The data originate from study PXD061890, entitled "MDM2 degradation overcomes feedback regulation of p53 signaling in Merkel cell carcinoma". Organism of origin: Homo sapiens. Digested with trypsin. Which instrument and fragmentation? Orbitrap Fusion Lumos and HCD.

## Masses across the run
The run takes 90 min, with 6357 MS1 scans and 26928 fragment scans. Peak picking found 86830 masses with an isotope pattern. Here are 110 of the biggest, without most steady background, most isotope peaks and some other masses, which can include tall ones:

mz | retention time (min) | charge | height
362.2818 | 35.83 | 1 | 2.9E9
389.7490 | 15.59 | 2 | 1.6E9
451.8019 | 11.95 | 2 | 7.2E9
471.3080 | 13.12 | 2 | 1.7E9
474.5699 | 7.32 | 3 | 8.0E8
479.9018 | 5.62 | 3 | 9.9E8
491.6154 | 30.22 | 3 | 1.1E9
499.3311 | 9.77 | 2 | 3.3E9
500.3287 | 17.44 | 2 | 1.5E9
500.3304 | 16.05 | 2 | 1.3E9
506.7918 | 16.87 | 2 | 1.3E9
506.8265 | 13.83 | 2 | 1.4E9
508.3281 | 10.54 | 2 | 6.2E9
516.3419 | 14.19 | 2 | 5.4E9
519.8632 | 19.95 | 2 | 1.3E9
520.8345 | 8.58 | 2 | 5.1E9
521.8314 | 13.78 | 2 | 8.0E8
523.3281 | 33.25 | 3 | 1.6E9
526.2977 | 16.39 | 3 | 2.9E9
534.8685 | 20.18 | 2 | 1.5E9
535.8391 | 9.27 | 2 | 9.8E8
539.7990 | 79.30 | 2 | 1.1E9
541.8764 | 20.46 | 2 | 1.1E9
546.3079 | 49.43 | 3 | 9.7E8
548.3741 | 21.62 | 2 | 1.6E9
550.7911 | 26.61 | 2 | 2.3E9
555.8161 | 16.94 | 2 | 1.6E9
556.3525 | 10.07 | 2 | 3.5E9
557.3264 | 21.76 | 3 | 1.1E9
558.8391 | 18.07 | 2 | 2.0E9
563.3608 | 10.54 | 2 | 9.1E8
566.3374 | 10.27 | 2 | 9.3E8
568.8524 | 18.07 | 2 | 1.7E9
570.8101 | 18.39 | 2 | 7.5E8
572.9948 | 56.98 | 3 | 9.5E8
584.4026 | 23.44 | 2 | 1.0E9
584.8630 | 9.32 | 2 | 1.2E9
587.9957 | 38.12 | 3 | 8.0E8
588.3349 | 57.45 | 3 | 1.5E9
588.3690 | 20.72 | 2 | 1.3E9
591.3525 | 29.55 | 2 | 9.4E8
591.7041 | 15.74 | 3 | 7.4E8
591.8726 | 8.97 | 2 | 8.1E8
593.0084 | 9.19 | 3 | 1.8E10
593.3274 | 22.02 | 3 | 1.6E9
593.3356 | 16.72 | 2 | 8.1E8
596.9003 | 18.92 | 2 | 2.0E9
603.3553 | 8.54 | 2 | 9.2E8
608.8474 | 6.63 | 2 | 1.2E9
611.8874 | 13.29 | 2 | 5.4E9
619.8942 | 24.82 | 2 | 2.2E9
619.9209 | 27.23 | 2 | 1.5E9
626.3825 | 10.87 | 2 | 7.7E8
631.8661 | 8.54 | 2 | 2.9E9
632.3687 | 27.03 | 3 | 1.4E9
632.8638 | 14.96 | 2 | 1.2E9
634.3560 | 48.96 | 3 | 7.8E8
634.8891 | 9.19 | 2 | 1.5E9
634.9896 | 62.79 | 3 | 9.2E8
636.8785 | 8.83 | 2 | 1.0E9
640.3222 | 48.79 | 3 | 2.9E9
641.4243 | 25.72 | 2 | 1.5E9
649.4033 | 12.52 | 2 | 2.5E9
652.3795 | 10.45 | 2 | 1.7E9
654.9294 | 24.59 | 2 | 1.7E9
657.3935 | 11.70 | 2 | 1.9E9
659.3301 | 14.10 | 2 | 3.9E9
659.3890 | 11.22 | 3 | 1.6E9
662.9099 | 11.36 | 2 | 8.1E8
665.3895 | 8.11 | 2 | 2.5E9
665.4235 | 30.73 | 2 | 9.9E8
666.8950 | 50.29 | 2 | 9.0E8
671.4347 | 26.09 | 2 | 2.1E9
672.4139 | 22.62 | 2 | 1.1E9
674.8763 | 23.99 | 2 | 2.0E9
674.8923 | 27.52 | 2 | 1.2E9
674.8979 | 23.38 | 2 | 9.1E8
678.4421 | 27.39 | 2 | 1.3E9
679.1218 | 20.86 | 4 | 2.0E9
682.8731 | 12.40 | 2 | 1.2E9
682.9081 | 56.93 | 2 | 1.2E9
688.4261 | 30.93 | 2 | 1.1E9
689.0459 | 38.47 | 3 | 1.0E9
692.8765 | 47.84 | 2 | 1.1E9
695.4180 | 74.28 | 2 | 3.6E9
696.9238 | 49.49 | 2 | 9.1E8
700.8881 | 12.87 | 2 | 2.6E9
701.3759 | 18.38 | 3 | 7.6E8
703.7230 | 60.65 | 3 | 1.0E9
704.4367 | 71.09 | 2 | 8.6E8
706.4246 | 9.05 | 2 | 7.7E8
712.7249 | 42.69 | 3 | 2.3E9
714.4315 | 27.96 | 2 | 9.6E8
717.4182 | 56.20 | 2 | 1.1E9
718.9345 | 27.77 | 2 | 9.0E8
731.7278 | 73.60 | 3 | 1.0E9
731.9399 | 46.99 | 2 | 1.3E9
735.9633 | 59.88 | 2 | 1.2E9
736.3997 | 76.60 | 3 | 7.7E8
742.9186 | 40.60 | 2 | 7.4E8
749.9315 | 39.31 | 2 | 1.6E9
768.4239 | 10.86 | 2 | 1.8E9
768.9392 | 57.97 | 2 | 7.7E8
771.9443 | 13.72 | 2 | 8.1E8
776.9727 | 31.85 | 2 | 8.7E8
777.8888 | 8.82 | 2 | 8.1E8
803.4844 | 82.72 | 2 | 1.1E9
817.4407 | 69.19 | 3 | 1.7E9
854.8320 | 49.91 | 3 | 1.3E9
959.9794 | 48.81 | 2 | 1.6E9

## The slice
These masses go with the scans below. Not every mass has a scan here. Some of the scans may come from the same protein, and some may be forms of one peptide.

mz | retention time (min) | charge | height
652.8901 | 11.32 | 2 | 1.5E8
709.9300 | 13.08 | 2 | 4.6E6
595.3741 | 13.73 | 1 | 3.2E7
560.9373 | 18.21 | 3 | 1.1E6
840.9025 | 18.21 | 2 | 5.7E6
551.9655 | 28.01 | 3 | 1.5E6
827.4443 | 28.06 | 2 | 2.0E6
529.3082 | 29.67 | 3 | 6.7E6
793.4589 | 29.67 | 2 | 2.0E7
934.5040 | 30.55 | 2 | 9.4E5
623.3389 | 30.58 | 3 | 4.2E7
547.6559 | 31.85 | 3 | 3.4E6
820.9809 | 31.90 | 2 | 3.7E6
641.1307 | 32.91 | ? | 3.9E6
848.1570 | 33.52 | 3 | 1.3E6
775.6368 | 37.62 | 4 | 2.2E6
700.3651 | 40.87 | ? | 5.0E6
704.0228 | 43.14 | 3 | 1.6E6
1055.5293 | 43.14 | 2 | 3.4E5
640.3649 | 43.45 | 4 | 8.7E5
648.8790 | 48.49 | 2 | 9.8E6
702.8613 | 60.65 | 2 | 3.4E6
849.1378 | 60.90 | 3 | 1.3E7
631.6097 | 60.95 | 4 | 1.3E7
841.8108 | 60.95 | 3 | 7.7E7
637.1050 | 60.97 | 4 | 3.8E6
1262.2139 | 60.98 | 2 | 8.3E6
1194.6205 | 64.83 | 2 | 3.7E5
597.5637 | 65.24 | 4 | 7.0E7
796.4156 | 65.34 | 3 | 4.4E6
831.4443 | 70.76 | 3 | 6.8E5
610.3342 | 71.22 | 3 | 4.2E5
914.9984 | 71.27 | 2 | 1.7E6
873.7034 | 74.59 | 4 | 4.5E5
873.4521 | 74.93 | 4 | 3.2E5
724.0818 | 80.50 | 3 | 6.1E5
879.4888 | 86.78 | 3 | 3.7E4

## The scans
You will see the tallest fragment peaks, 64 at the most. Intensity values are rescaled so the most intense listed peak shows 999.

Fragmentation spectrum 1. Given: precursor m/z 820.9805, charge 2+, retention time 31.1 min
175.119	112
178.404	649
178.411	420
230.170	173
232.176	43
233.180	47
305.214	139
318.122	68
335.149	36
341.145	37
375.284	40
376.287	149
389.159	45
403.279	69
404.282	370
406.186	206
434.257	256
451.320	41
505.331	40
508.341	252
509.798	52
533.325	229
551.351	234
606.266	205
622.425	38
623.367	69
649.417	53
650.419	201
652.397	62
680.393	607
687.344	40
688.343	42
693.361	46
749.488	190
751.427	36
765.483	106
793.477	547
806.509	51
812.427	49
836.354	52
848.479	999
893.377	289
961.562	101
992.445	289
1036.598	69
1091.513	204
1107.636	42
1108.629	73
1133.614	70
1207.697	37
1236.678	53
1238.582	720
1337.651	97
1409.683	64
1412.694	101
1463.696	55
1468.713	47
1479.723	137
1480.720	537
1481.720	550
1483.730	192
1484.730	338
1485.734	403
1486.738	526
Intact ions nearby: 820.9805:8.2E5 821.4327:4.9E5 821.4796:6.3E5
Peak annotations:
| m/z | ion |
|---|---|
| 451.320 | y1 +K[TMTpro] |
| 508.341 | y2 +G |
| 623.367 | y3 +D |
| 751.427 | y4 +Q |
| 848.479 | y5 +P |
| 961.562 | y6 +I |
| 1108.629 | y7 +F |
| 1207.697 | y8 +V |
| 434.257 | b1 +[TMTpro]-E |
| 533.325 | b2 +V |
| 680.393 | b3 +F |
| 793.477 | b4 +I |
| 1133.614 | b7 +PQD |
| 505.331 | a2 |
| 652.397 | a3 |
| 765.483 | a4 |
| 341.145 | internal-PQD |
| 305.214 | cleaved tag |
Candidates: {"[TMTpro]-EVFIPQDGK[TMTpro]": "99%"}
Apparently also in the isolation window: [TMTpro]-VFVVGTEAEAC[Carbamidomethyl]R/2 at m/z 821.43, with y1 175.119, y2 335.149, y3 406.186, b2 551.351, y5 606.266, b3 650.419, b4 749.488, b5 806.509, y7 836.354, y8 893.377, y9 992.445, b7 1036.598, y10 1091.513, b8 1107.636, b9 1236.678, y11 1238.582

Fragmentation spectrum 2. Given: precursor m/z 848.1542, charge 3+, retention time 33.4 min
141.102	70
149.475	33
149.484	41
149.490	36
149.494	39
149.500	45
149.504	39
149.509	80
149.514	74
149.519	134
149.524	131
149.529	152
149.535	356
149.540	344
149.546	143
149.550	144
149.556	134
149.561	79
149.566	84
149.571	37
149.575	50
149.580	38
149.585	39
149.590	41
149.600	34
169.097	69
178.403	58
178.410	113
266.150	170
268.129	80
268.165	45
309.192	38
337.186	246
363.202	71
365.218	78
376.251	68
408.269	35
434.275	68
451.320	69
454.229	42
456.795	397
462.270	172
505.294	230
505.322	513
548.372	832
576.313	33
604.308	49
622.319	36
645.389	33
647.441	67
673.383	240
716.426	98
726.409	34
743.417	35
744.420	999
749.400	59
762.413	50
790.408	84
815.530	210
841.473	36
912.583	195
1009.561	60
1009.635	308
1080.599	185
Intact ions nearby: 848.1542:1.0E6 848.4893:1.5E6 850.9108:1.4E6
Peak annotations:
| m/z | ion |
|---|---|
| 451.320 | y1 +K[TMTpro] |
| 548.372 | y2 +P |
| 647.441 | y3 +V |
| 815.530 | y5 +PA |
| 408.269 | y5^2+ |
| 912.583 | y6 +P |
| 456.795 | y6^2+ |
| 1009.635 | y7 +P |
| 505.322 | y7^2+ |
| 376.251 | b1 +[TMTpro]-A |
| 505.294 | b2 +E |
| 673.383 | b4 +PA |
| 744.420 | b5 +A |
| 841.473 | b6 +P |
| 1009.561 | b8 +PA |
| 1080.599 | b9 +A |
| 726.409 | b5-18 |
| 645.389 | a4 |
| 716.426 | a5 |
| 141.102 | internal-PA-28 |
| 169.097 | internal-PA |
| 266.150 | internal-APP |
| 268.165 | internal-PAV |
| 337.186 | internal-PAAP |
| 363.202 | internal-PAPP |
| 365.218 | internal-PPAV |
| 454.229 | internal-PSTPA |
| 462.270 | internal-PPPAV |
Candidates: {"[TMTpro]-AEPAAPPAAPSTPAPPPAVPK[TMTpro]": "99%"}

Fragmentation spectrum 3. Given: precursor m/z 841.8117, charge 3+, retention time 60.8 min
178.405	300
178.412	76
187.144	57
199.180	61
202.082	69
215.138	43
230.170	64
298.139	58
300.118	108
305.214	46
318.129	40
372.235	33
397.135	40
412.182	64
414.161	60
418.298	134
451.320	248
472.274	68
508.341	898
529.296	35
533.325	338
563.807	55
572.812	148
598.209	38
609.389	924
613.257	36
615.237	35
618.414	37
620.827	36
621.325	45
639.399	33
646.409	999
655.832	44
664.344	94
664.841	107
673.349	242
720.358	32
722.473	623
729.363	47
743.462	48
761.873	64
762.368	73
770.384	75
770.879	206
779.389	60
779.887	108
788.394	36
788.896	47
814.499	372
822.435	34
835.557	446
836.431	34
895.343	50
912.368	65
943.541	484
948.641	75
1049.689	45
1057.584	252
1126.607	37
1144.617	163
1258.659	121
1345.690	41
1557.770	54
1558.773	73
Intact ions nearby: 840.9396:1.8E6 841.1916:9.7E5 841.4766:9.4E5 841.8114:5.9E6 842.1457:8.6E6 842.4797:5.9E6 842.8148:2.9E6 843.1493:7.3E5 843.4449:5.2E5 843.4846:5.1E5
Peak annotations:
| m/z | ion |
|---|---|
| 451.320 | y1 +K[TMTpro] |
| 508.341 | y2 +G |
| 609.389 | y3 +T |
| 722.473 | y4 +I |
| 835.557 | y5 +I |
| 948.641 | y6 +I |
| 1049.689 | y7 +T |
| 418.298 | b1 +[TMTpro]-I |
| 533.325 | b2 +D |
| 646.409 | b3 +L |
| 743.462 | b4 +P |
| 814.499 | b5 +A |
| 943.541 | b6 +E |
| 1057.584 | b7 +N |
| 1144.617 | b8 +S |
| 1258.659 | b9 +N |
| 1345.690 | b10 +S |
| 1126.607 | b8-18 |
| 1557.770 | b12-18 |
| 618.414 | a3 |
| 187.144 | internal-TI-28 |
| 202.082 | internal-NS |
| 215.138 | internal-TI |
| 298.139 | internal-PAE |
| 300.118 | internal-SET-18 |
| 318.129 | internal-SET |
| 412.182 | internal-PAEN |
| 613.257 | internal-PAENSN |
| 305.214 | cleaved tag |
| 1558.773 | b12-18 M+1 |
Candidates: {"[TMTpro]-IDLPAENSNSETIIITGK[TMTpro]": "99%"}

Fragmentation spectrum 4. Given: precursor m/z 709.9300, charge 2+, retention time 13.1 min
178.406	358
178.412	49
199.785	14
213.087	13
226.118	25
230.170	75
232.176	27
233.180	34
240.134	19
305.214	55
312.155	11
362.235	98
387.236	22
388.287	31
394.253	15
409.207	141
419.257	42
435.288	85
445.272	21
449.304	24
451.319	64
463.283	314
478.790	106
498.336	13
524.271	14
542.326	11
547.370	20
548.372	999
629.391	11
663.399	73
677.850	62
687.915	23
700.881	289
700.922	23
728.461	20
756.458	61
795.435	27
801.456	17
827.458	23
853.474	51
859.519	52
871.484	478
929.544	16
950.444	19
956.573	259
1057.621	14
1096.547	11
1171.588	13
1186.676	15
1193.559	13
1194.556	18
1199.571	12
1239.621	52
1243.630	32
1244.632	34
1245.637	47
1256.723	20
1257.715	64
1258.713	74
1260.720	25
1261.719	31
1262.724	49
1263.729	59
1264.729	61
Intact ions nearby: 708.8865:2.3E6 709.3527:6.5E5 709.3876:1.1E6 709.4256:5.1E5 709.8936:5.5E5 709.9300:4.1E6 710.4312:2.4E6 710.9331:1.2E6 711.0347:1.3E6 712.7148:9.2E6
Peak annotations:
| m/z | ion |
|---|---|
| 451.319 | y1 +K[TMTpro] |
| 548.372 | y2 +P |
| 663.399 | y3 +D |
| 859.519 | y5 +PV |
| 956.573 | y6 +P |
| 478.790 | y6^2+ |
| 1057.621 | y7 +T |
| 362.235 | b1 +[TMTpro]-G |
| 463.283 | b2 +T |
| 756.458 | b5 +PPV |
| 871.484 | b6 +D |
| 445.272 | b2-18 |
| 542.326 | b3-18 |
| 853.474 | b6-18 |
| 435.288 | a2 |
| 728.461 | a5 |
| 700.922 | parent-18^2+ |
| 213.087 | internal-DP |
| 312.155 | internal-PVD |
| 409.207 | internal-PPVD |
| 305.214 | cleaved tag |
Candidates: {"[TMTpro]-GTPPVDPK[TMTpro]": "99%"}

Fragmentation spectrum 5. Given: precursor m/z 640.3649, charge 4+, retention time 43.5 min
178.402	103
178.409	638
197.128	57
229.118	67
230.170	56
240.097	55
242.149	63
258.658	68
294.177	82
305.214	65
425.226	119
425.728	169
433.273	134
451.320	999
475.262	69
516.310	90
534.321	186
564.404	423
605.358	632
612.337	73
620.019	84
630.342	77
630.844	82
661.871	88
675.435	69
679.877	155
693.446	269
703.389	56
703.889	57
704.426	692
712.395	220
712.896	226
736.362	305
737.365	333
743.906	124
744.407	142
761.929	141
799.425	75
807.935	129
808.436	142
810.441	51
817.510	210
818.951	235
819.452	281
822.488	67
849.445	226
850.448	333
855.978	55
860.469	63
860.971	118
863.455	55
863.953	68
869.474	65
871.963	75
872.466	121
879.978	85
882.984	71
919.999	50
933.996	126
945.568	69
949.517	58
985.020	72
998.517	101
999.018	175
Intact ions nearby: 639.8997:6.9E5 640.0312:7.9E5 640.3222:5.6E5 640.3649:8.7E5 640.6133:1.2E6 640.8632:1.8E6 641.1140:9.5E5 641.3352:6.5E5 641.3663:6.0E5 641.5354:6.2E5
Peak annotations: nothing assigned
Candidates: unassigned

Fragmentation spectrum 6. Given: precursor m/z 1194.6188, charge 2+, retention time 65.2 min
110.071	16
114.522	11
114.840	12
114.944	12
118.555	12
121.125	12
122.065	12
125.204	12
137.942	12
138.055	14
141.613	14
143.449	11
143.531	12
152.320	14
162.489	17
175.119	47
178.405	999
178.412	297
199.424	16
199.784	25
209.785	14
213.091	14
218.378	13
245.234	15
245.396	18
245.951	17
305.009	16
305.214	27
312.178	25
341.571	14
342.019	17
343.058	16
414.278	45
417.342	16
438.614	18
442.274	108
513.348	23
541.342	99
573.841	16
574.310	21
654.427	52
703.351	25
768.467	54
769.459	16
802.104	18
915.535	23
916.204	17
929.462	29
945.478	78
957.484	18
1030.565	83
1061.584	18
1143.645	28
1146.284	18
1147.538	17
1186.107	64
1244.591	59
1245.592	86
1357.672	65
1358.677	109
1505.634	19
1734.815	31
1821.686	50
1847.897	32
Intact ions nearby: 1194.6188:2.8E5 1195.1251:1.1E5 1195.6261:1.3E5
Peak annotations:
| m/z | ion |
|---|---|
| 175.119 | y1 +R |
| 312.178 | y2 +H |
| 574.310 | y4 +YV |
| 703.351 | y5 +E |
| 945.478 | y7 +IE |
| 1147.538 | y9 +SD |
| 1244.591 | y10 +P |
| 1357.672 | y11 +L |
| 442.274 | b1 +[TMTpro]-H |
| 541.342 | b2 +V |
| 654.427 | b3 +I |
| 768.467 | b4 +N |
| 915.535 | b5 +F |
| 1030.565 | b6 +D |
| 1143.645 | b7 +L |
| 414.278 | a1 |
| 513.348 | a2 |
| 110.071 | immonium H |
| 305.214 | cleaved tag |
| 1245.592 | y10 M+1 |
| 1358.677 | y11 M+1 |
Candidates: {"[TMTpro]-HVINFDLPSDIEEYVHR picked at isotope +1": "99%"}

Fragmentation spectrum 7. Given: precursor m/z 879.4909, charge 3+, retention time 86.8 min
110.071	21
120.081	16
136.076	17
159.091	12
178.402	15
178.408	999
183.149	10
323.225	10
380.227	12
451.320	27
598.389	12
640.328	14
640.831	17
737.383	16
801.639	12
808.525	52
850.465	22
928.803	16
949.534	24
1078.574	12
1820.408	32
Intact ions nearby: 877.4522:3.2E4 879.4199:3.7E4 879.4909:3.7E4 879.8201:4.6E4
Peak annotations:
| m/z | ion |
|---|---|
| 451.320 | y1 +K[TMTpro] |
| 598.389 | y2 +F |
| 808.525 | y4 +PI |
| 737.383 | b4 |
| 850.465 | b5 +L |
| 949.534 | b6 +V |
| 1078.574 | b7 +E |
| 120.081 | immonium F |
| 136.076 | immonium Y |
Candidates: {"[TMTpro]-M[Oxidation]VADLVENSYSISVPIFK[TMTpro]": "90%"}

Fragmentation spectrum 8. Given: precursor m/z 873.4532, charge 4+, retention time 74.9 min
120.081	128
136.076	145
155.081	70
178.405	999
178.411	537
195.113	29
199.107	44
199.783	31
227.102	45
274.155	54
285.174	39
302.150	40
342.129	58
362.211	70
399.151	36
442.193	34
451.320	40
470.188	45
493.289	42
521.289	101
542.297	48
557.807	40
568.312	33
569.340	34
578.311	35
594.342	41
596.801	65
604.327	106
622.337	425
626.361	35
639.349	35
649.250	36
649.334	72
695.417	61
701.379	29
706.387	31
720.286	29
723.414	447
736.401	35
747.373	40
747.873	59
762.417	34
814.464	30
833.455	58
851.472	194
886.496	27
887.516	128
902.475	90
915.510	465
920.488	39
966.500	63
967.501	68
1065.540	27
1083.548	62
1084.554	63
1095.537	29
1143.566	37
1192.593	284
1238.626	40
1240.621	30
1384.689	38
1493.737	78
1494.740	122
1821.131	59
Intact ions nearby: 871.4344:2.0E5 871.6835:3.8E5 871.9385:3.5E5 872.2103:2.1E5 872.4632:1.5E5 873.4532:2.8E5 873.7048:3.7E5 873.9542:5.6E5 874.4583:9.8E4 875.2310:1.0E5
Peak annotations:
| m/z | ion |
|---|---|
| 569.340 | y5 |
| 285.174 | y5^2+ |
| 626.361 | y6 +G |
| 723.414 | y7 +P |
| 362.211 | y7^2+ |
| 851.472 | y9 +GA |
| 966.500 | y10 +N[Deamidated] |
| 1095.537 | y11 +E |
| 1192.593 | y12 +P |
| 596.801 | y12^2+ |
| 1493.737 | y15 +PGF |
| 747.373 | y15^2+ |
| 521.289 | b2 +[TMTpro]-SE |
| 622.337 | b3 +T |
| 915.510 | b6 +PPV |
| 706.387 | y7-17 |
| 833.455 | y9-18 |
| 604.327 | b3-18 |
| 701.379 | b4-18 |
| 493.289 | a2 |
| 594.342 | a3 |
| 887.516 | a6 |
| 155.081 | internal-PG |
| 195.113 | internal-PP |
| 199.107 | internal-TP |
| 227.102 | internal-PE |
| 302.150 | internal-PGF |
| 342.129 | internal-PEN[Deamidated] |
| 399.151 | internal-PEN[Deamidated]G |
| 470.188 | internal-PEN[Deamidated]GA |
| 542.297 | internal-PPYLA |
| 568.312 | internal-PPPYL |
| 639.349 | internal-PPPYLA |
| 649.334 | internal-PPPPPY |
| 120.081 | immonium F |
| 136.076 | immonium Y |
| 747.873 | y15^2+ M+1 |
| 967.501 | y10 M+1 |
| 1494.740 | y15 M+1 |
Candidates: {"[TMTpro]-SETPPVPPPPPYLASYPGFPEN[Deamidated]GAPGPPISR": "90%"}

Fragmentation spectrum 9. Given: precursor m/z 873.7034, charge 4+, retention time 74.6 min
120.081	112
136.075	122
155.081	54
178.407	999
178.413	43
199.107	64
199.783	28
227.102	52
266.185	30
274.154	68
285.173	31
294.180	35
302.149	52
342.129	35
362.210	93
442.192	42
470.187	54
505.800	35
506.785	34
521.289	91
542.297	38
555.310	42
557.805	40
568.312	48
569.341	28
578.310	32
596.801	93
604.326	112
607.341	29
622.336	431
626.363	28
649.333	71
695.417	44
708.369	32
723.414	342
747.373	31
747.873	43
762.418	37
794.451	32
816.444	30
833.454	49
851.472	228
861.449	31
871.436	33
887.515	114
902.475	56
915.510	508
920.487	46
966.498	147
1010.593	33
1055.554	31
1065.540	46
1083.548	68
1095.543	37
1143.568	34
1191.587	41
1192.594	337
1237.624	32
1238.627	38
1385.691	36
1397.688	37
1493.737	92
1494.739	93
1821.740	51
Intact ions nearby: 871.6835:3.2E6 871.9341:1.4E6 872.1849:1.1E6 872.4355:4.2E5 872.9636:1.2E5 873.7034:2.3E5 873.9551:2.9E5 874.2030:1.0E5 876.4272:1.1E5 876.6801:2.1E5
Peak annotations:
| m/z | ion |
|---|---|
| 569.341 | y5 |
| 285.173 | y5^2+ |
| 626.363 | y6 +G |
| 723.414 | y7 +P |
| 362.210 | y7^2+ |
| 794.451 | y8 +A |
| 851.472 | y9 +G |
| 966.498 | y10 +N[Deamidated] |
| 1095.543 | y11 +E |
| 1192.594 | y12 +P |
| 596.801 | y12^2+ |
| 1493.737 | y15 +PGF |
| 747.373 | y15^2+ |
| 1191.587 | y23^2+ |
| 521.289 | b2 +[TMTpro]-SE |
| 622.336 | b3 +T |
| 816.444 | b5 +PP |
| 915.510 | b6 +V |
| 833.454 | y9-18 |
| 604.326 | b3-18 |
| 887.515 | a6 |
| 155.081 | internal-PG |
| 199.107 | internal-TP |
| 227.102 | internal-PE |
| 294.180 | internal-PPV |
| 302.149 | internal-PGF |
| 342.129 | internal-PEN[Deamidated] |
| 470.187 | internal-PEN[Deamidated]GA |
| 542.297 | internal-PPYLA |
| 568.312 | internal-PPPYL |
| 649.333 | internal-PPPPPY |
| 120.081 | immonium F |
| 136.075 | immonium Y |
| 747.873 | y15^2+ M+1 |
| 1494.739 | y15 M+1 |
Candidates: {"[TMTpro]-SETPPVPPPPPYLASYPGFPEN[Deamidated]GAPGPPISR picked at isotope +1": "90%"}

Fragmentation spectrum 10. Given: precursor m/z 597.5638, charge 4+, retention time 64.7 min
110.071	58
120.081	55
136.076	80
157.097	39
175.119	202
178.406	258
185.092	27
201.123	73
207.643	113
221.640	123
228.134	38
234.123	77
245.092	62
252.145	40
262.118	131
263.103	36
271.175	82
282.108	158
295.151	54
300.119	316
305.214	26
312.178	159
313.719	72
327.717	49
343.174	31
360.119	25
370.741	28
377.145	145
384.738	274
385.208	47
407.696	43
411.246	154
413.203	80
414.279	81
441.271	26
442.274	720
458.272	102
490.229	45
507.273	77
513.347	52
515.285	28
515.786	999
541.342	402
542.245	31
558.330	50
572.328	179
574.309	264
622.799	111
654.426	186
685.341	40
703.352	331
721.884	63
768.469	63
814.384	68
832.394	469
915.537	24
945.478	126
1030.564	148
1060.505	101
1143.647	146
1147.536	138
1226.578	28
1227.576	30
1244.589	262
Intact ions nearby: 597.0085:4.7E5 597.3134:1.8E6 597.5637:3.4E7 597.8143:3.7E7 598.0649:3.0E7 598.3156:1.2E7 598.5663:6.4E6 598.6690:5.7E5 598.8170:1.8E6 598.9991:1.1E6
Peak annotations:
| m/z | ion |
|---|---|
| 175.119 | y1 +R |
| 312.178 | y2 +H |
| 411.246 | y3 +V |
| 574.309 | y4 +Y |
| 703.352 | y5 +E |
| 832.394 | y6 +E |
| 945.478 | y7 +I |
| 1060.505 | y8 +D |
| 1147.536 | y9 +S |
| 1244.589 | y10 +P |
| 622.799 | y10^2+ |
| 442.274 | b1 +[TMTpro]-H |
| 221.640 | b1^2+ |
| 541.342 | b2 +V |
| 271.175 | b2^2+ |
| 654.426 | b3 +I |
| 327.717 | b3^2+ |
| 768.469 | b4 +N |
| 384.738 | b4^2+ |
| 915.537 | b5 +F |
| 458.272 | b5^2+ |
| 1030.564 | b6 +D |
| 515.786 | b6^2+ |
| 1143.647 | b7 +L |
| 572.328 | b7^2+ |
| 721.884 | b10^2+ +PSD |
| 295.151 | y2-17 |
| 685.341 | y5-18 |
| 343.174 | y5-18^2+ |
| 814.384 | y6-18 |
| 407.696 | y6-18^2+ |
| 1226.578 | y10-18 |
| 507.273 | b6-17^2+ |
| 414.279 | a1 |
| 513.347 | a2 |
| 157.097 | internal-PS-28 |
| 185.092 | internal-PS |
| 228.134 | internal-IN |
| 234.123 | internal-NF-28 |
| 262.118 | internal-NF |
| 263.103 | internal-FD |
| 282.108 | internal-PSD-18 |
| 300.119 | internal-PSD |
| 377.145 | internal-NFD |
| 413.203 | internal-DLPS |
| 490.229 | internal-INFD |
| 542.245 | internal-PSDIE |
| 110.071 | immonium H |
| 120.081 | immonium F |
| 136.076 | immonium Y |
| 305.214 | cleaved tag |
| 1227.576 | y10-18 M+1 |
Candidates: {"[TMTpro]-HVINFDLPSDIEEYVHR": "99%"}

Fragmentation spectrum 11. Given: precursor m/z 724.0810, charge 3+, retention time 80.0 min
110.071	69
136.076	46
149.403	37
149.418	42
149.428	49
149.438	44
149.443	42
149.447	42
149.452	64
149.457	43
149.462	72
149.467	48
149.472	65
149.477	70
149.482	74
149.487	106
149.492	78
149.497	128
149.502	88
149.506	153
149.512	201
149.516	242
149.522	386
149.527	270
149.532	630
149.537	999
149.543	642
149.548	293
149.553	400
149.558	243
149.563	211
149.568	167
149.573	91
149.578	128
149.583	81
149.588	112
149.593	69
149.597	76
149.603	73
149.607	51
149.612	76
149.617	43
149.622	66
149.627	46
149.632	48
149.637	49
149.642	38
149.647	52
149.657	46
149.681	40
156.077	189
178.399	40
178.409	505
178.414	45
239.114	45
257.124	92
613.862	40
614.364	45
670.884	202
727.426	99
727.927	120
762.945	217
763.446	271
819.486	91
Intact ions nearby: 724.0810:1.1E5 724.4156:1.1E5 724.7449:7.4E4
Peak annotations:
| m/z | ion |
|---|---|
| 156.077 | y1 +H |
| 257.124 | y2 +T |
| 613.862 | b8^2+ |
| 670.884 | b9^2+ +N |
| 727.426 | b10^2+ +I |
| 762.945 | b11^2+ +A |
| 819.486 | b12^2+ +L |
| 239.114 | y2-18 |
| 110.071 | immonium H |
| 136.076 | immonium Y |
| 614.364 | b8^2+ M+1 |
| 727.927 | b10^2+ M+1 |
| 763.446 | b11^2+ M+1 |
Candidates: {"[TMTpro]-RPNQALLENIALYLTH": "75%"}

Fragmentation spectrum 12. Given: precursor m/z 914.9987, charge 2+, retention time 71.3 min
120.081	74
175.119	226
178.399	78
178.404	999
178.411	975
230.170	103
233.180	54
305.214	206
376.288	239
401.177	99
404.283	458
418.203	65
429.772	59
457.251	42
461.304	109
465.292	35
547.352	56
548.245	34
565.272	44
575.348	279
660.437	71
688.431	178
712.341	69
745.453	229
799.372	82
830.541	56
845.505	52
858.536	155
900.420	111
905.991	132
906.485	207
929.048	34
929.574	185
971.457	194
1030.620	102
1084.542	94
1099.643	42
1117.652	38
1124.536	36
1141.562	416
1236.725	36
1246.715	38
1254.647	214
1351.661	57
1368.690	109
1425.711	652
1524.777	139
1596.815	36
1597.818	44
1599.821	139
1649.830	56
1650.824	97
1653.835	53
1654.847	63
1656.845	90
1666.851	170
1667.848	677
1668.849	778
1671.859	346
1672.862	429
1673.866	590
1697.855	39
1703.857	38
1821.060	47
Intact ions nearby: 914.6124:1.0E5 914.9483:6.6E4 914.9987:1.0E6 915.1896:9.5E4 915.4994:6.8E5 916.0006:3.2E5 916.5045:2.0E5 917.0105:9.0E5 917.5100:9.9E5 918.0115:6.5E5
Peak annotations:
| m/z | ion |
|---|---|
| 175.119 | y1 +R |
| 418.203 | y3 +NE |
| 565.272 | y4 +F |
| 712.341 | y5 +F |
| 799.372 | y6 +S |
| 900.420 | y7 +T |
| 971.457 | y8 +A |
| 1084.542 | y9 +L |
| 1141.562 | y10 +G |
| 1254.647 | y11 +L |
| 1368.690 | y12 +N |
| 1425.711 | y13 +G |
| 404.283 | b1 +[TMTpro]-V |
| 461.304 | b2 +G |
| 575.348 | b3 +N |
| 688.431 | b4 +L |
| 745.453 | b5 +G |
| 858.536 | b6 +L |
| 929.574 | b7 +A |
| 1030.620 | b8 +T |
| 1117.652 | b9 +S |
| 401.177 | y3-17 |
| 548.245 | y4-17 |
| 1124.536 | y10-17 |
| 1351.661 | y12-17 |
| 1099.643 | b9-18 |
| 1246.715 | b10-18 |
| 376.288 | a1 |
| 547.352 | a3 |
| 660.437 | a4 |
| 830.541 | a6 |
| 905.991 | parent-18^2+ |
| 906.485 | parent-17^2+ |
| 120.081 | immonium F |
| 305.214 | cleaved tag |
Candidates: {"[TMTpro]-VGNLGLATSFFNER": "99%"}

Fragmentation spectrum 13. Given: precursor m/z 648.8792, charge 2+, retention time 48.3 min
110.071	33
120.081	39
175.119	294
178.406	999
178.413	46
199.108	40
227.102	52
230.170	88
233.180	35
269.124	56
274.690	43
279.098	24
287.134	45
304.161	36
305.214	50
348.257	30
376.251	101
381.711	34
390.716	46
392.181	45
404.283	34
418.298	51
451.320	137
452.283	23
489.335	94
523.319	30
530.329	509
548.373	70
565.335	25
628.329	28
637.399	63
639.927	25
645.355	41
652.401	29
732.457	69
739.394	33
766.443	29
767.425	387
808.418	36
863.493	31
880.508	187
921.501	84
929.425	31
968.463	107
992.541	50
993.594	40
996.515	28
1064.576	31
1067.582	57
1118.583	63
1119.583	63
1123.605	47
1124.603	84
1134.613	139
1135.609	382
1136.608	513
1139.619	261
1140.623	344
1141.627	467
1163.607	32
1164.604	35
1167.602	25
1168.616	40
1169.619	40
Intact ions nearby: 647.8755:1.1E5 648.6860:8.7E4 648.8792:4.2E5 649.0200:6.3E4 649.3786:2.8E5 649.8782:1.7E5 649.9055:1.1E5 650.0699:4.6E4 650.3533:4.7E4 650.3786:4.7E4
Peak annotations:
| m/z | ion |
|---|---|
| 175.119 | y1 +R |
| 304.161 | y2 +E |
| 530.329 | y4 +LI |
| 645.355 | y5 +D |
| 808.418 | y6 +Y |
| 921.501 | y7 +I |
| 376.251 | b1 +[TMTpro]-A |
| 489.335 | b2 +I |
| 652.401 | b3 +Y |
| 767.425 | b4 +D |
| 880.508 | b5 +L |
| 993.594 | b6 +I |
| 287.134 | y2-17 |
| 628.329 | y5-17 |
| 348.257 | a1 |
| 392.181 | internal-IYD |
| 305.214 | cleaved tag |
Candidates: {"[TMTpro]-AIYDLIER": "99%"}

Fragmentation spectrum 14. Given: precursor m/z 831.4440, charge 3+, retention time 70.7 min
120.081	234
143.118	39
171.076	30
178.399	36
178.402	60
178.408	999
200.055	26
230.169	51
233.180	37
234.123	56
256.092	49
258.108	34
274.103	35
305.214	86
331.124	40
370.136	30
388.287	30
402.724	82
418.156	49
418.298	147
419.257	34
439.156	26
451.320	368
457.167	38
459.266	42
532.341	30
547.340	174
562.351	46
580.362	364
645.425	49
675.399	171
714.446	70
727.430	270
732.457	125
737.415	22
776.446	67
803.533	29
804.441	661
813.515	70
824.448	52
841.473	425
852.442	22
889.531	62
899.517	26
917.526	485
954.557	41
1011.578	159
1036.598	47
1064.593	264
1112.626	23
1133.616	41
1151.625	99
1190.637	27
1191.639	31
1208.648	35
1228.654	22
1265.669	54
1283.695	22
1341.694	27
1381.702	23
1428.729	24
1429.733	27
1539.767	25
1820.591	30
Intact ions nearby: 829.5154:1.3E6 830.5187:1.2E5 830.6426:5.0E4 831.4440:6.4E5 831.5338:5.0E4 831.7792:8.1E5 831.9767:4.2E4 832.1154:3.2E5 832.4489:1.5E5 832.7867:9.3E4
Peak annotations:
| m/z | ion |
|---|---|
| 451.320 | y1 +K[TMTpro] |
| 580.362 | y2 +E |
| 727.430 | y3 +F |
| 841.473 | y4 +N |
| 954.557 | y5 +I |
| 1011.578 | y6 +G |
| 1112.626 | y7 +T |
| 1341.694 | y10 +GGN[Deamidated] |
| 1428.729 | y11 +S |
| 418.298 | b1 +[TMTpro]-L |
| 547.340 | b2 +E |
| 675.399 | b3 +Q |
| 804.441 | b4 +E |
| 917.526 | b5 +L |
| 1064.593 | b6 +F |
| 1151.625 | b7 +S |
| 1208.648 | b8 +G |
| 1265.669 | b9 +G |
| 562.351 | y2-18 |
| 824.448 | y4-17 |
| 899.517 | b5-18 |
| 1133.616 | b7-18 |
| 1190.637 | b8-18 |
| 776.446 | a4 |
| 889.531 | a5 |
| 1036.598 | a6 |
| 256.092 | internal-GN[Deamidated]T-18 |
| 258.108 | internal-EQ |
| 274.103 | internal-GN[Deamidated]T |
| 331.124 | internal-GGN[Deamidated]T |
| 120.081 | immonium F |
| 305.214 | cleaved tag |
| 1191.639 | b8-18 M+1 |
| 1429.733 | y11 M+1 |
Candidates: {"[TMTpro]-LEQELFSGGN[Deamidated]TGINFEK[TMTpro]": "98%"}

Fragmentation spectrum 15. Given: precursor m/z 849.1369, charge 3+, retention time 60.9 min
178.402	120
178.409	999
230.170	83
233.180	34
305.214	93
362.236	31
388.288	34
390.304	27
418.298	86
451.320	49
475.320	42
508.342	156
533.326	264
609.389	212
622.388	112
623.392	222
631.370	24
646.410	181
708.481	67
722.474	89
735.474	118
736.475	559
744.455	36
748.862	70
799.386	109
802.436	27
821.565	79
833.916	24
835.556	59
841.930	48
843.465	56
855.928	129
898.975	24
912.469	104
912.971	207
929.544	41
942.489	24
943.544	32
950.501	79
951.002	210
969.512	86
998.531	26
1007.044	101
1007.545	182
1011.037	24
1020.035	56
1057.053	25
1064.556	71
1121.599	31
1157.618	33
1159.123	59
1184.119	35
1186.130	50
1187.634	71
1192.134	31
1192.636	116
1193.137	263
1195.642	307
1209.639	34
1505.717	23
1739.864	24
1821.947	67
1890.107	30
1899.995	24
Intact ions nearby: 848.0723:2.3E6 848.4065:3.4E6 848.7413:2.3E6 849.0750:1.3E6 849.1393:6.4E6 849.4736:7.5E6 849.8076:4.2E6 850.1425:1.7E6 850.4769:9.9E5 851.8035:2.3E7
Against scan 3, this peptide measures about 21.98 Da heavier. The peaks in common include that scan's b2, b3, b6, y1, y2, y3, y4 and y5.
Peak annotations:
| m/z | ion |
|---|---|
| 451.320 | y1 +K[TMTpro] |
| 508.342 | y2 +G |
| 609.389 | y3 +T |
| 722.474 | y4 +I |
| 835.556 | y5 +I |
| 1899.995 | y15 |
| 950.501 | y15^2+ |
| 1007.044 | y16^2+ +L |
| 1064.556 | y17^2+ +D |
| 418.298 | b1 +[TMTpro]-I |
| 533.326 | b2 +D |
| 646.410 | b3 +L |
| 943.544 | b6 +PAE |
| 998.531 | y16-17^2+ |
| 390.304 | a1 |
| 843.465 | parent-17^3+ |
| 305.214 | cleaved tag |
| 1007.545 | y16^2+ M+1 |
Candidates: {"[TMTpro]-IDLPAENSNSETIIITGK[TMTpro], carrying a sodium ion in place of a proton (+21.982 Da) at an undetermined site": "90%"}

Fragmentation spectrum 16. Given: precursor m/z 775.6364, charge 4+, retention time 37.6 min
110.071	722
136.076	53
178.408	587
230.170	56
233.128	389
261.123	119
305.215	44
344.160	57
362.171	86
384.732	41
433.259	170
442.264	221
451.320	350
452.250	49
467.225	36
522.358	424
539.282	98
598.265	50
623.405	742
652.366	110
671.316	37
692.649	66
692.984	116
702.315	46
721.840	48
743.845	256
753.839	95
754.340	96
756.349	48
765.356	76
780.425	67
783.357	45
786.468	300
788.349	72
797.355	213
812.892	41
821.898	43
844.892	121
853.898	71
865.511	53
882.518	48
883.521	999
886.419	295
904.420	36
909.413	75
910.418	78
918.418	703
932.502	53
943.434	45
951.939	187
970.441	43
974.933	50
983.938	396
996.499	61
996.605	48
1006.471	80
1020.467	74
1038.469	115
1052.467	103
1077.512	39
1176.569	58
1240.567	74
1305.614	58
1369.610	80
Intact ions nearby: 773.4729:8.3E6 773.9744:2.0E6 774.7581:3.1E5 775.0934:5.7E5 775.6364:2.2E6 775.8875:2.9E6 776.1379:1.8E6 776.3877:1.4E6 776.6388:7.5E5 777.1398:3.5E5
Peak annotations:
| m/z | ion |
|---|---|
| 451.320 | y1 +K[TMTpro] |
| 522.358 | y2 +A |
| 623.405 | y3 +T |
| 786.468 | y4 +Y |
| 883.521 | y5 +P |
| 442.264 | y5^2+ |
| 996.605 | y6 +L |
| 452.250 | b1 +[TMTpro]-M[Oxidation] |
| 539.282 | b2 +S |
| 652.366 | b3 +L |
| 780.425 | b4 +Q |
| 996.499 | b6 +TD |
| 1240.567 | b8 +ED |
| 1369.610 | b9 +E |
| 753.839 | b10^2+ +H |
| 797.355 | b11^2+ +S |
| 853.898 | b12^2+ +I |
| 918.418 | b13^2+ +E |
| 983.938 | b14^2+ +M |
| 1052.467 | b15^2+ +H |
| 384.732 | y4-18^2+ |
| 865.511 | y5-18 |
| 433.259 | y5-18^2+ |
| 932.502 | b6-64 |
| 1176.569 | b8-64 |
| 1305.614 | b9-64 |
| 788.349 | b11-18^2+ |
| 844.892 | b12-18^2+ |
| 909.413 | b13-18^2+ |
| 974.933 | b14-18^2+ |
| 233.128 | internal-PY-28 |
| 261.123 | internal-PY |
| 344.160 | internal-PYT-18 |
| 362.171 | internal-PYT |
| 467.225 | internal-EHSI |
| 110.071 | immonium H |
| 136.076 | immonium Y |
| 305.215 | cleaved tag |
| 754.340 | b10^2+ M+1 |
Candidates: {"[TMTpro]-M[Oxidation]SLQTDEDEHSIEMHLPYTAK[TMTpro]": "99%"}

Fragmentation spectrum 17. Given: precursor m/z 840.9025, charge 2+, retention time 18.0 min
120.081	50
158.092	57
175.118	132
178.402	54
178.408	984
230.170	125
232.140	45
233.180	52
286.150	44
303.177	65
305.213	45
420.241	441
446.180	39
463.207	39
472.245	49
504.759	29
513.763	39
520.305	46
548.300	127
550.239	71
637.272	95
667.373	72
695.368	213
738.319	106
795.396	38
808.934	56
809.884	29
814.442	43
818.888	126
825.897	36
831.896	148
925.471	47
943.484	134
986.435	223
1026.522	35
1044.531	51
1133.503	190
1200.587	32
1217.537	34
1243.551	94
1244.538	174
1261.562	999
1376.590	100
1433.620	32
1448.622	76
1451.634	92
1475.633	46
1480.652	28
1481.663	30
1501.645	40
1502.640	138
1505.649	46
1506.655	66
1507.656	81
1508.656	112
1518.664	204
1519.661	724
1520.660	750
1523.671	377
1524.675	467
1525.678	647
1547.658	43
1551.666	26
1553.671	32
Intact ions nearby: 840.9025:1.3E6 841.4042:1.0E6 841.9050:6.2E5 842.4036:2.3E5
Peak annotations:
| m/z | ion |
|---|---|
| 175.118 | y1 +R |
| 232.140 | y2 +G |
| 303.177 | y3 +A |
| 463.207 | y4 +C[Carbamidomethyl] |
| 550.239 | y5 +S |
| 637.272 | y6 +S |
| 738.319 | y7 +T |
| 986.435 | y9 +FT |
| 1133.503 | y10 +F |
| 1261.562 | y11 +Q |
| 420.241 | b1 +[TMTpro]-D |
| 548.300 | b2 +Q |
| 695.368 | b3 +F |
| 943.484 | b5 +FT |
| 1044.531 | b6 +T |
| 158.092 | y1-17 |
| 286.150 | y3-17 |
| 446.180 | y4-17 |
| 1243.551 | y11-18 |
| 1244.538 | y11-17 |
| 925.471 | b5-18 |
| 1026.522 | b6-18 |
| 1200.587 | b8-18 |
| 520.305 | a2 |
| 667.373 | a3 |
| 831.896 | parent-18^2+ |
| 120.081 | immonium F |
| 305.213 | cleaved tag |
Candidates: {"[TMTpro]-DQFFTTSSC[Carbamidomethyl]AGR": "99%"}

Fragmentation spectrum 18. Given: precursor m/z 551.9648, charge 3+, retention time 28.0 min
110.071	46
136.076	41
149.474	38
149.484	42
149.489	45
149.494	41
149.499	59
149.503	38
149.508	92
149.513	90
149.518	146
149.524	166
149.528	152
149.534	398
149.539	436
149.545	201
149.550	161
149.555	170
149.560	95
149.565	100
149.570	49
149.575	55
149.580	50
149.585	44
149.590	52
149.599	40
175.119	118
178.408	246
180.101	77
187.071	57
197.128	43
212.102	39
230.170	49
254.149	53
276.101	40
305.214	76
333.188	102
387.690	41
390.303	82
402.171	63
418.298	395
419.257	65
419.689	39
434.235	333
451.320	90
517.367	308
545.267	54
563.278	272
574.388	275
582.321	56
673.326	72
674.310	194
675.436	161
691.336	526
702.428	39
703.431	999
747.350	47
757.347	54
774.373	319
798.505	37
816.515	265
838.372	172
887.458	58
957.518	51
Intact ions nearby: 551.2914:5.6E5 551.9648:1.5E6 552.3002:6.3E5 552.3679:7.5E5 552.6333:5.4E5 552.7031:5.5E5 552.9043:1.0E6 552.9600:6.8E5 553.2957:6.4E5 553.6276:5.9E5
Peak annotations:
| m/z | ion |
|---|---|
| 175.119 | y1 +R |
| 333.188 | y3 +GT |
| 434.235 | y4 +T |
| 563.278 | y5 +E |
| 691.336 | y6 +Q |
| 838.372 | y7 +M[Oxidation] |
| 419.689 | y7^2+ |
| 418.298 | b1 +[TMTpro]-L |
| 517.367 | b2 +V |
| 574.388 | b3 +G |
| 703.431 | b4 +E |
| 816.515 | b5 +I |
| 545.267 | y5-18 |
| 673.326 | y6-18 |
| 674.310 | y6-17 |
| 774.373 | y7-64 |
| 387.690 | y7-64^2+ |
| 887.458 | y8-64 |
| 798.505 | b5-18 |
| 390.303 | a1 |
| 675.436 | a4 |
| 187.071 | internal-GE |
| 276.101 | internal-M[Oxidation]Q |
| 305.214 | cleaved tag |
Candidates: {"[TMTpro]-LVGEIM[Oxidation]QETGTR": "99%"}

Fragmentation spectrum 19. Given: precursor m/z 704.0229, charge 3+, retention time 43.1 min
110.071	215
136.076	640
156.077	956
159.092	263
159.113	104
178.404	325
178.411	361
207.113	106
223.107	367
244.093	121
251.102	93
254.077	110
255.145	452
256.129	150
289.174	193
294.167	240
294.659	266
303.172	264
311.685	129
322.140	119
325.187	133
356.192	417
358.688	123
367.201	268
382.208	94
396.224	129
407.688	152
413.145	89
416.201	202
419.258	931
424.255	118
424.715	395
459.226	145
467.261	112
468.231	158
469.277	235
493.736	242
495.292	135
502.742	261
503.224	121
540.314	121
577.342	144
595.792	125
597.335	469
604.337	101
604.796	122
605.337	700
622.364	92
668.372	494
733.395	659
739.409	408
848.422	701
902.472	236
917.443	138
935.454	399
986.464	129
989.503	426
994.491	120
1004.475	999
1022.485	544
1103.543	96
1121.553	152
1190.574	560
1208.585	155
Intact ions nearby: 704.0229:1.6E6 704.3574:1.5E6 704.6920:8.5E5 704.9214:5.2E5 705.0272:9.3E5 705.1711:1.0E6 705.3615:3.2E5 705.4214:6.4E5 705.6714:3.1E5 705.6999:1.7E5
Peak annotations:
| m/z | ion |
|---|---|
| 156.077 | y1 +H |
| 255.145 | y2 +V |
| 356.192 | y3 +T |
| 469.277 | y4 +L |
| 540.314 | y5 +A |
| 597.335 | y6 +G |
| 668.372 | y7 +A |
| 739.409 | y8 +A |
| 902.472 | y9 +Y |
| 989.503 | y10 +S |
| 419.258 | b1 +[TMTpro]-N |
| 605.337 | b2 +W |
| 733.395 | b3 +Q |
| 848.422 | b4 +D |
| 935.454 | b5 +S |
| 1022.485 | b6 +S |
| 1121.553 | b7 +V |
| 1208.585 | b8 +S |
| 917.443 | b5-18 |
| 1004.475 | b6-18 |
| 1103.543 | b7-18 |
| 1190.574 | b8-18 |
| 577.342 | a2 |
| 994.491 | a6 |
| 223.107 | internal-SY-28 |
| 244.093 | internal-QD |
| 251.102 | internal-SY |
| 322.140 | internal-SYA |
| 110.071 | immonium H |
| 136.076 | immonium Y |
| 159.092 | immonium W |
Candidates: {"[TMTpro]-NWQDSSVSYAAGALTVH": "99%"}

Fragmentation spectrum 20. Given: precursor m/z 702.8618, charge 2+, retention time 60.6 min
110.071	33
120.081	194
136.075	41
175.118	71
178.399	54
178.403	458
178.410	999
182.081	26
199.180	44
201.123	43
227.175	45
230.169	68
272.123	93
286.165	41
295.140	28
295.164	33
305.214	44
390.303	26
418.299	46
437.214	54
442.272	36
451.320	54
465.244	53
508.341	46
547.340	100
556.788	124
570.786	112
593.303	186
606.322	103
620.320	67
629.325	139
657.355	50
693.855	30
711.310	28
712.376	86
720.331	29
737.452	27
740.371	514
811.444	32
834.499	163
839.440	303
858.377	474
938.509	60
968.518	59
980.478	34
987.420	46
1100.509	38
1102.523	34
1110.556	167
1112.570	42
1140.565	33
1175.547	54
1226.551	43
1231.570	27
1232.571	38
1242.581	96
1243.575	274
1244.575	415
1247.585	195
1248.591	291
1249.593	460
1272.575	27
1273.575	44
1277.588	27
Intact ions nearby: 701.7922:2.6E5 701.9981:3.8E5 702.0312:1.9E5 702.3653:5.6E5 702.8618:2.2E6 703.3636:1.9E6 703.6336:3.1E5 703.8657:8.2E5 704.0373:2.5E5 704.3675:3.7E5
Peak annotations:
| m/z | ion |
|---|---|
| 182.081 | y1 +Y |
| 295.164 | y2 +L |
| 465.244 | b1 +[TMTpro]-C[Carbamidomethyl] |
| 593.303 | b3 +AG |
| 740.371 | b4 +F |
| 839.440 | b5 +V |
| 938.509 | b6 +V |
| 1110.556 | b8 +GD |
| 712.376 | a4 |
| 811.444 | a5 |
| 693.855 | parent-18^2+ |
| 272.123 | internal-VGD |
| 120.081 | immonium F |
| 136.075 | immonium Y |
| 305.214 | cleaved tag |
Candidates: {"[TMTpro]-C[Carbamidomethyl]AGFVVGDLY": "99%"}

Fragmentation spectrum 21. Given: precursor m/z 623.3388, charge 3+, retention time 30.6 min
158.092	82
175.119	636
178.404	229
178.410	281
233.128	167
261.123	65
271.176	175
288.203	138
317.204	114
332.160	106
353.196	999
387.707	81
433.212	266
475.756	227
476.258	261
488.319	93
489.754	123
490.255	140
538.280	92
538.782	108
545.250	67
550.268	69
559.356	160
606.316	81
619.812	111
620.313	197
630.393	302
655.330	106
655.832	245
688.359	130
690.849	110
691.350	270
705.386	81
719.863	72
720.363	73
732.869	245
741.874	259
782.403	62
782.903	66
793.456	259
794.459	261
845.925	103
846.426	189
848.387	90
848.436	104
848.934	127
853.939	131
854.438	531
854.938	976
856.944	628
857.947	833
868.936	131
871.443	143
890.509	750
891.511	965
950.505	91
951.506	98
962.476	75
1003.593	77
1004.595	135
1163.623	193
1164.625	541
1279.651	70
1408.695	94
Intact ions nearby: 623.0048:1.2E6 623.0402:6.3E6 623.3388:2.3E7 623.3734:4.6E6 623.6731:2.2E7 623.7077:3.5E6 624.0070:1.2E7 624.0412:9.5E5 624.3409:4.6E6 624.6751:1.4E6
Peak annotations:
| m/z | ion |
|---|---|
| 175.119 | y1 +R |
| 288.203 | y2 +L |
| 488.319 | y4 +TV |
| 559.356 | y5 +A |
| 630.393 | y6 +A |
| 793.456 | y7 +Y |
| 890.509 | y8 +P |
| 1003.593 | y9 +L |
| 1163.623 | y10 +C[Carbamidomethyl] |
| 705.386 | b3 +[TMTpro]-RED |
| 353.196 | b3^2+ |
| 433.212 | b4^2+ +C[Carbamidomethyl] |
| 489.754 | b5^2+ +L |
| 538.280 | b6^2+ +P |
| 619.812 | b7^2+ +Y |
| 655.330 | b8^2+ +A |
| 690.849 | b9^2+ +A |
| 158.092 | y1-17 |
| 271.176 | y2-17 |
| 688.359 | b3-17 |
| 848.387 | b4-17 |
| 332.160 | internal-PYA |
| 490.255 | b5^2+ M+1 |
| 538.782 | b6^2+ M+1 |
| 794.459 | y7 M+1 |
Candidates: {"[TMTpro]-REDC[Carbamidomethyl]LPYAATVLR": "99%"}

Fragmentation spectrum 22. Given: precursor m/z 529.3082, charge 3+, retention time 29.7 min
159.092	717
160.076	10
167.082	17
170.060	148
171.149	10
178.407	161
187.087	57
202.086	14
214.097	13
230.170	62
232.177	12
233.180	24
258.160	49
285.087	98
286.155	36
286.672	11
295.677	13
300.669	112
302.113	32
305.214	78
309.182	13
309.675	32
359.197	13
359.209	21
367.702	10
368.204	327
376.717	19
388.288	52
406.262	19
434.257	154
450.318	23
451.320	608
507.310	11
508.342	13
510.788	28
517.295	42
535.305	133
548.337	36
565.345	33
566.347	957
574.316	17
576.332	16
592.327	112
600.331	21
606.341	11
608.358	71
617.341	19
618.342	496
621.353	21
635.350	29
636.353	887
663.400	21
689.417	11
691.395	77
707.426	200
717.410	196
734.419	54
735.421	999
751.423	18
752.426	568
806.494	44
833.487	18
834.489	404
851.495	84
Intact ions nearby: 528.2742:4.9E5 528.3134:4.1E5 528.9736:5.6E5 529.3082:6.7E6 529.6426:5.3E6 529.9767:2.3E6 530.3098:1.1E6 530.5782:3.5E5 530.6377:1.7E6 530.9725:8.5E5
Peak annotations:
| m/z | ion |
|---|---|
| 451.320 | y1 +K[TMTpro] |
| 566.347 | y2 +D |
| 752.426 | y3 +W |
| 376.717 | y3^2+ |
| 851.495 | y4 +V |
| 434.257 | b1 +[TMTpro]-E |
| 535.305 | b2 +T |
| 636.353 | b3 +T |
| 735.421 | b4 +V |
| 834.489 | b5 +V |
| 548.337 | y2-18 |
| 734.419 | y3-18 |
| 368.204 | y3-17^2+ |
| 833.487 | y4-18 |
| 517.295 | b2-18 |
| 618.342 | b3-18 |
| 717.410 | b4-18 |
| 406.262 | a1 |
| 507.310 | a2 |
| 608.358 | a3 |
| 707.426 | a4 |
| 806.494 | a5 |
| 258.160 | internal-VW-28 |
| 286.155 | internal-VW |
| 302.113 | internal-WD |
| 159.092 | immonium W |
| 305.214 | cleaved tag |
Candidates: {"[TMTpro]-ETTVVWDK[TMTpro]": "99%"}

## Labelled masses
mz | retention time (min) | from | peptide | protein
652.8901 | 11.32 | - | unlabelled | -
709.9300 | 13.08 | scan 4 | [TMTpro]-GTPPVDPK[TMTpro] | PRRC2A
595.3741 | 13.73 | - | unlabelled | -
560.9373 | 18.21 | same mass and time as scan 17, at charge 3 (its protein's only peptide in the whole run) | [TMTpro]-DQFFTTSSC[Carbamidomethyl]AGR | TYW3 (rests on one peptide)
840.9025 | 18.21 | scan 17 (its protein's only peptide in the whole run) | [TMTpro]-DQFFTTSSC[Carbamidomethyl]AGR | TYW3 (rests on one peptide)
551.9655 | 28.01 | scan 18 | [TMTpro]-LVGEIM[Oxidation]QETGTR | HDLBP
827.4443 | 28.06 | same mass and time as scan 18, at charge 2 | [TMTpro]-LVGEIM[Oxidation]QETGTR | HDLBP
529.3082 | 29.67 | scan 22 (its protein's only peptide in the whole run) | [TMTpro]-ETTVVWDK[TMTpro] | GK3 (or a close relative) (rests on one peptide)
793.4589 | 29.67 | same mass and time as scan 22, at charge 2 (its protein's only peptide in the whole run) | [TMTpro]-ETTVVWDK[TMTpro] | GK3 (or a close relative) (rests on one peptide)
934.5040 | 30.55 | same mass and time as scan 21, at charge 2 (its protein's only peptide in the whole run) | [TMTpro]-REDC[Carbamidomethyl]LPYAATVLR | TBCD (rests on one peptide)
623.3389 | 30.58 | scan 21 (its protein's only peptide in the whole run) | [TMTpro]-REDC[Carbamidomethyl]LPYAATVLR | TBCD (rests on one peptide)
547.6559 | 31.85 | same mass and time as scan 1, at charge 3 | [TMTpro]-EVFIPQDGK[TMTpro] | CARS1
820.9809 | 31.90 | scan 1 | [TMTpro]-EVFIPQDGK[TMTpro] | CARS1
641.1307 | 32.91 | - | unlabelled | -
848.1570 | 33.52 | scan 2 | [TMTpro]-AEPAAPPAAPSTPAPPPAVPK[TMTpro] | PRRC2A
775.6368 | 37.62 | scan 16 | [TMTpro]-M[Oxidation]SLQTDEDEHSIEMHLPYTAK[TMTpro] | MEMO1
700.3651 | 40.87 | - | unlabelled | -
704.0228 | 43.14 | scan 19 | [TMTpro]-NWQDSSVSYAAGALTVH | MEMO1
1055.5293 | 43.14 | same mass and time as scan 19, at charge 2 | [TMTpro]-NWQDSSVSYAAGALTVH | MEMO1
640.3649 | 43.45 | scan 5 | unlabelled | -
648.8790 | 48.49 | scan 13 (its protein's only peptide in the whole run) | [TMTpro]-AIYDLIER | AGAP3 (rests on one peptide)
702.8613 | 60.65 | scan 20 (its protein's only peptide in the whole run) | [TMTpro]-C[Carbamidomethyl]AGFVVGDLY | PEX6 (rests on one peptide)
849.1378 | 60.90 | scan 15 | [TMTpro]-IDLPAENSNSETIIITGK[TMTpro], carrying a sodium ion in place of a proton (+21.982 Da) at an undetermined site | HDLBP
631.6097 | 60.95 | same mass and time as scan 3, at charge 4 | [TMTpro]-IDLPAENSNSETIIITGK[TMTpro] | HDLBP
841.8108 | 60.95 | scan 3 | [TMTpro]-IDLPAENSNSETIIITGK[TMTpro] | HDLBP
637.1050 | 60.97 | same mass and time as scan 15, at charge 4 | [TMTpro]-IDLPAENSNSETIIITGK[TMTpro] + a sodium ion in place of a proton (+21.982 Da) (site open) | HDLBP
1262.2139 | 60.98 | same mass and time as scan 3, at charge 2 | [TMTpro]-IDLPAENSNSETIIITGK[TMTpro] | HDLBP
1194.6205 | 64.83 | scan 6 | [TMTpro]-HVINFDLPSDIEEYVHR picked at isotope +1 | DDX3X (or a close relative)
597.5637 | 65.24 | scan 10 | [TMTpro]-HVINFDLPSDIEEYVHR | DDX3X (or a close relative)
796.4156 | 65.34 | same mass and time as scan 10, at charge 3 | [TMTpro]-HVINFDLPSDIEEYVHR | DDX3X (or a close relative)
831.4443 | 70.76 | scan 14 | [TMTpro]-LEQELFSGGN[Deamidated]TGINFEK[TMTpro] | DDX3X (or a close relative)
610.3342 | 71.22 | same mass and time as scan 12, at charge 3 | [TMTpro]-VGNLGLATSFFNER | DDX3X
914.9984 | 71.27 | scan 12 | [TMTpro]-VGNLGLATSFFNER | DDX3X
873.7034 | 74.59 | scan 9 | [TMTpro]-SETPPVPPPPPYLASYPGFPEN[Deamidated]GAPGPPISR picked at isotope +1 | PRRC2A
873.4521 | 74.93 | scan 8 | [TMTpro]-SETPPVPPPPPYLASYPGFPEN[Deamidated]GAPGPPISR | PRRC2A
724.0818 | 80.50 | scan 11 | [TMTpro]-RPNQALLENIALYLTH (uncertain) | CARS1, if the peptide is right
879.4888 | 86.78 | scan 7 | [TMTpro]-M[Oxidation]VADLVENSYSISVPIFK[TMTpro] | HDLBP

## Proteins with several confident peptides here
- Scans 2, 4, 8 and 9: 3 peptides of Protein PRRC2A (PRRC2A, P48634). These scans cover residues 506-526, 781-788 and 823-853 of its 2157 residues.
- Scans 3, 7, 15 and 18: 3 peptides of Vigilin (HDLBP, Q00341). These scans cover residues 244-255, 573-590 and 615-632 of its 1268 residues.
- Scans 6, 10, 12 and 14: 3 peptides of ATP-dependent RNA helicase DDX3X (DDX3X, O00571). These scans cover residues 146-162, 512-528 and 535-548 of its 662 residues. 2 of the peptides could also come from a close relative.
- Scans 16 and 19: 2 peptides of Protein MEMO1 (MEMO1, Q9Y316). These scans cover residues 122-142 and 281-297 of its 297 residues.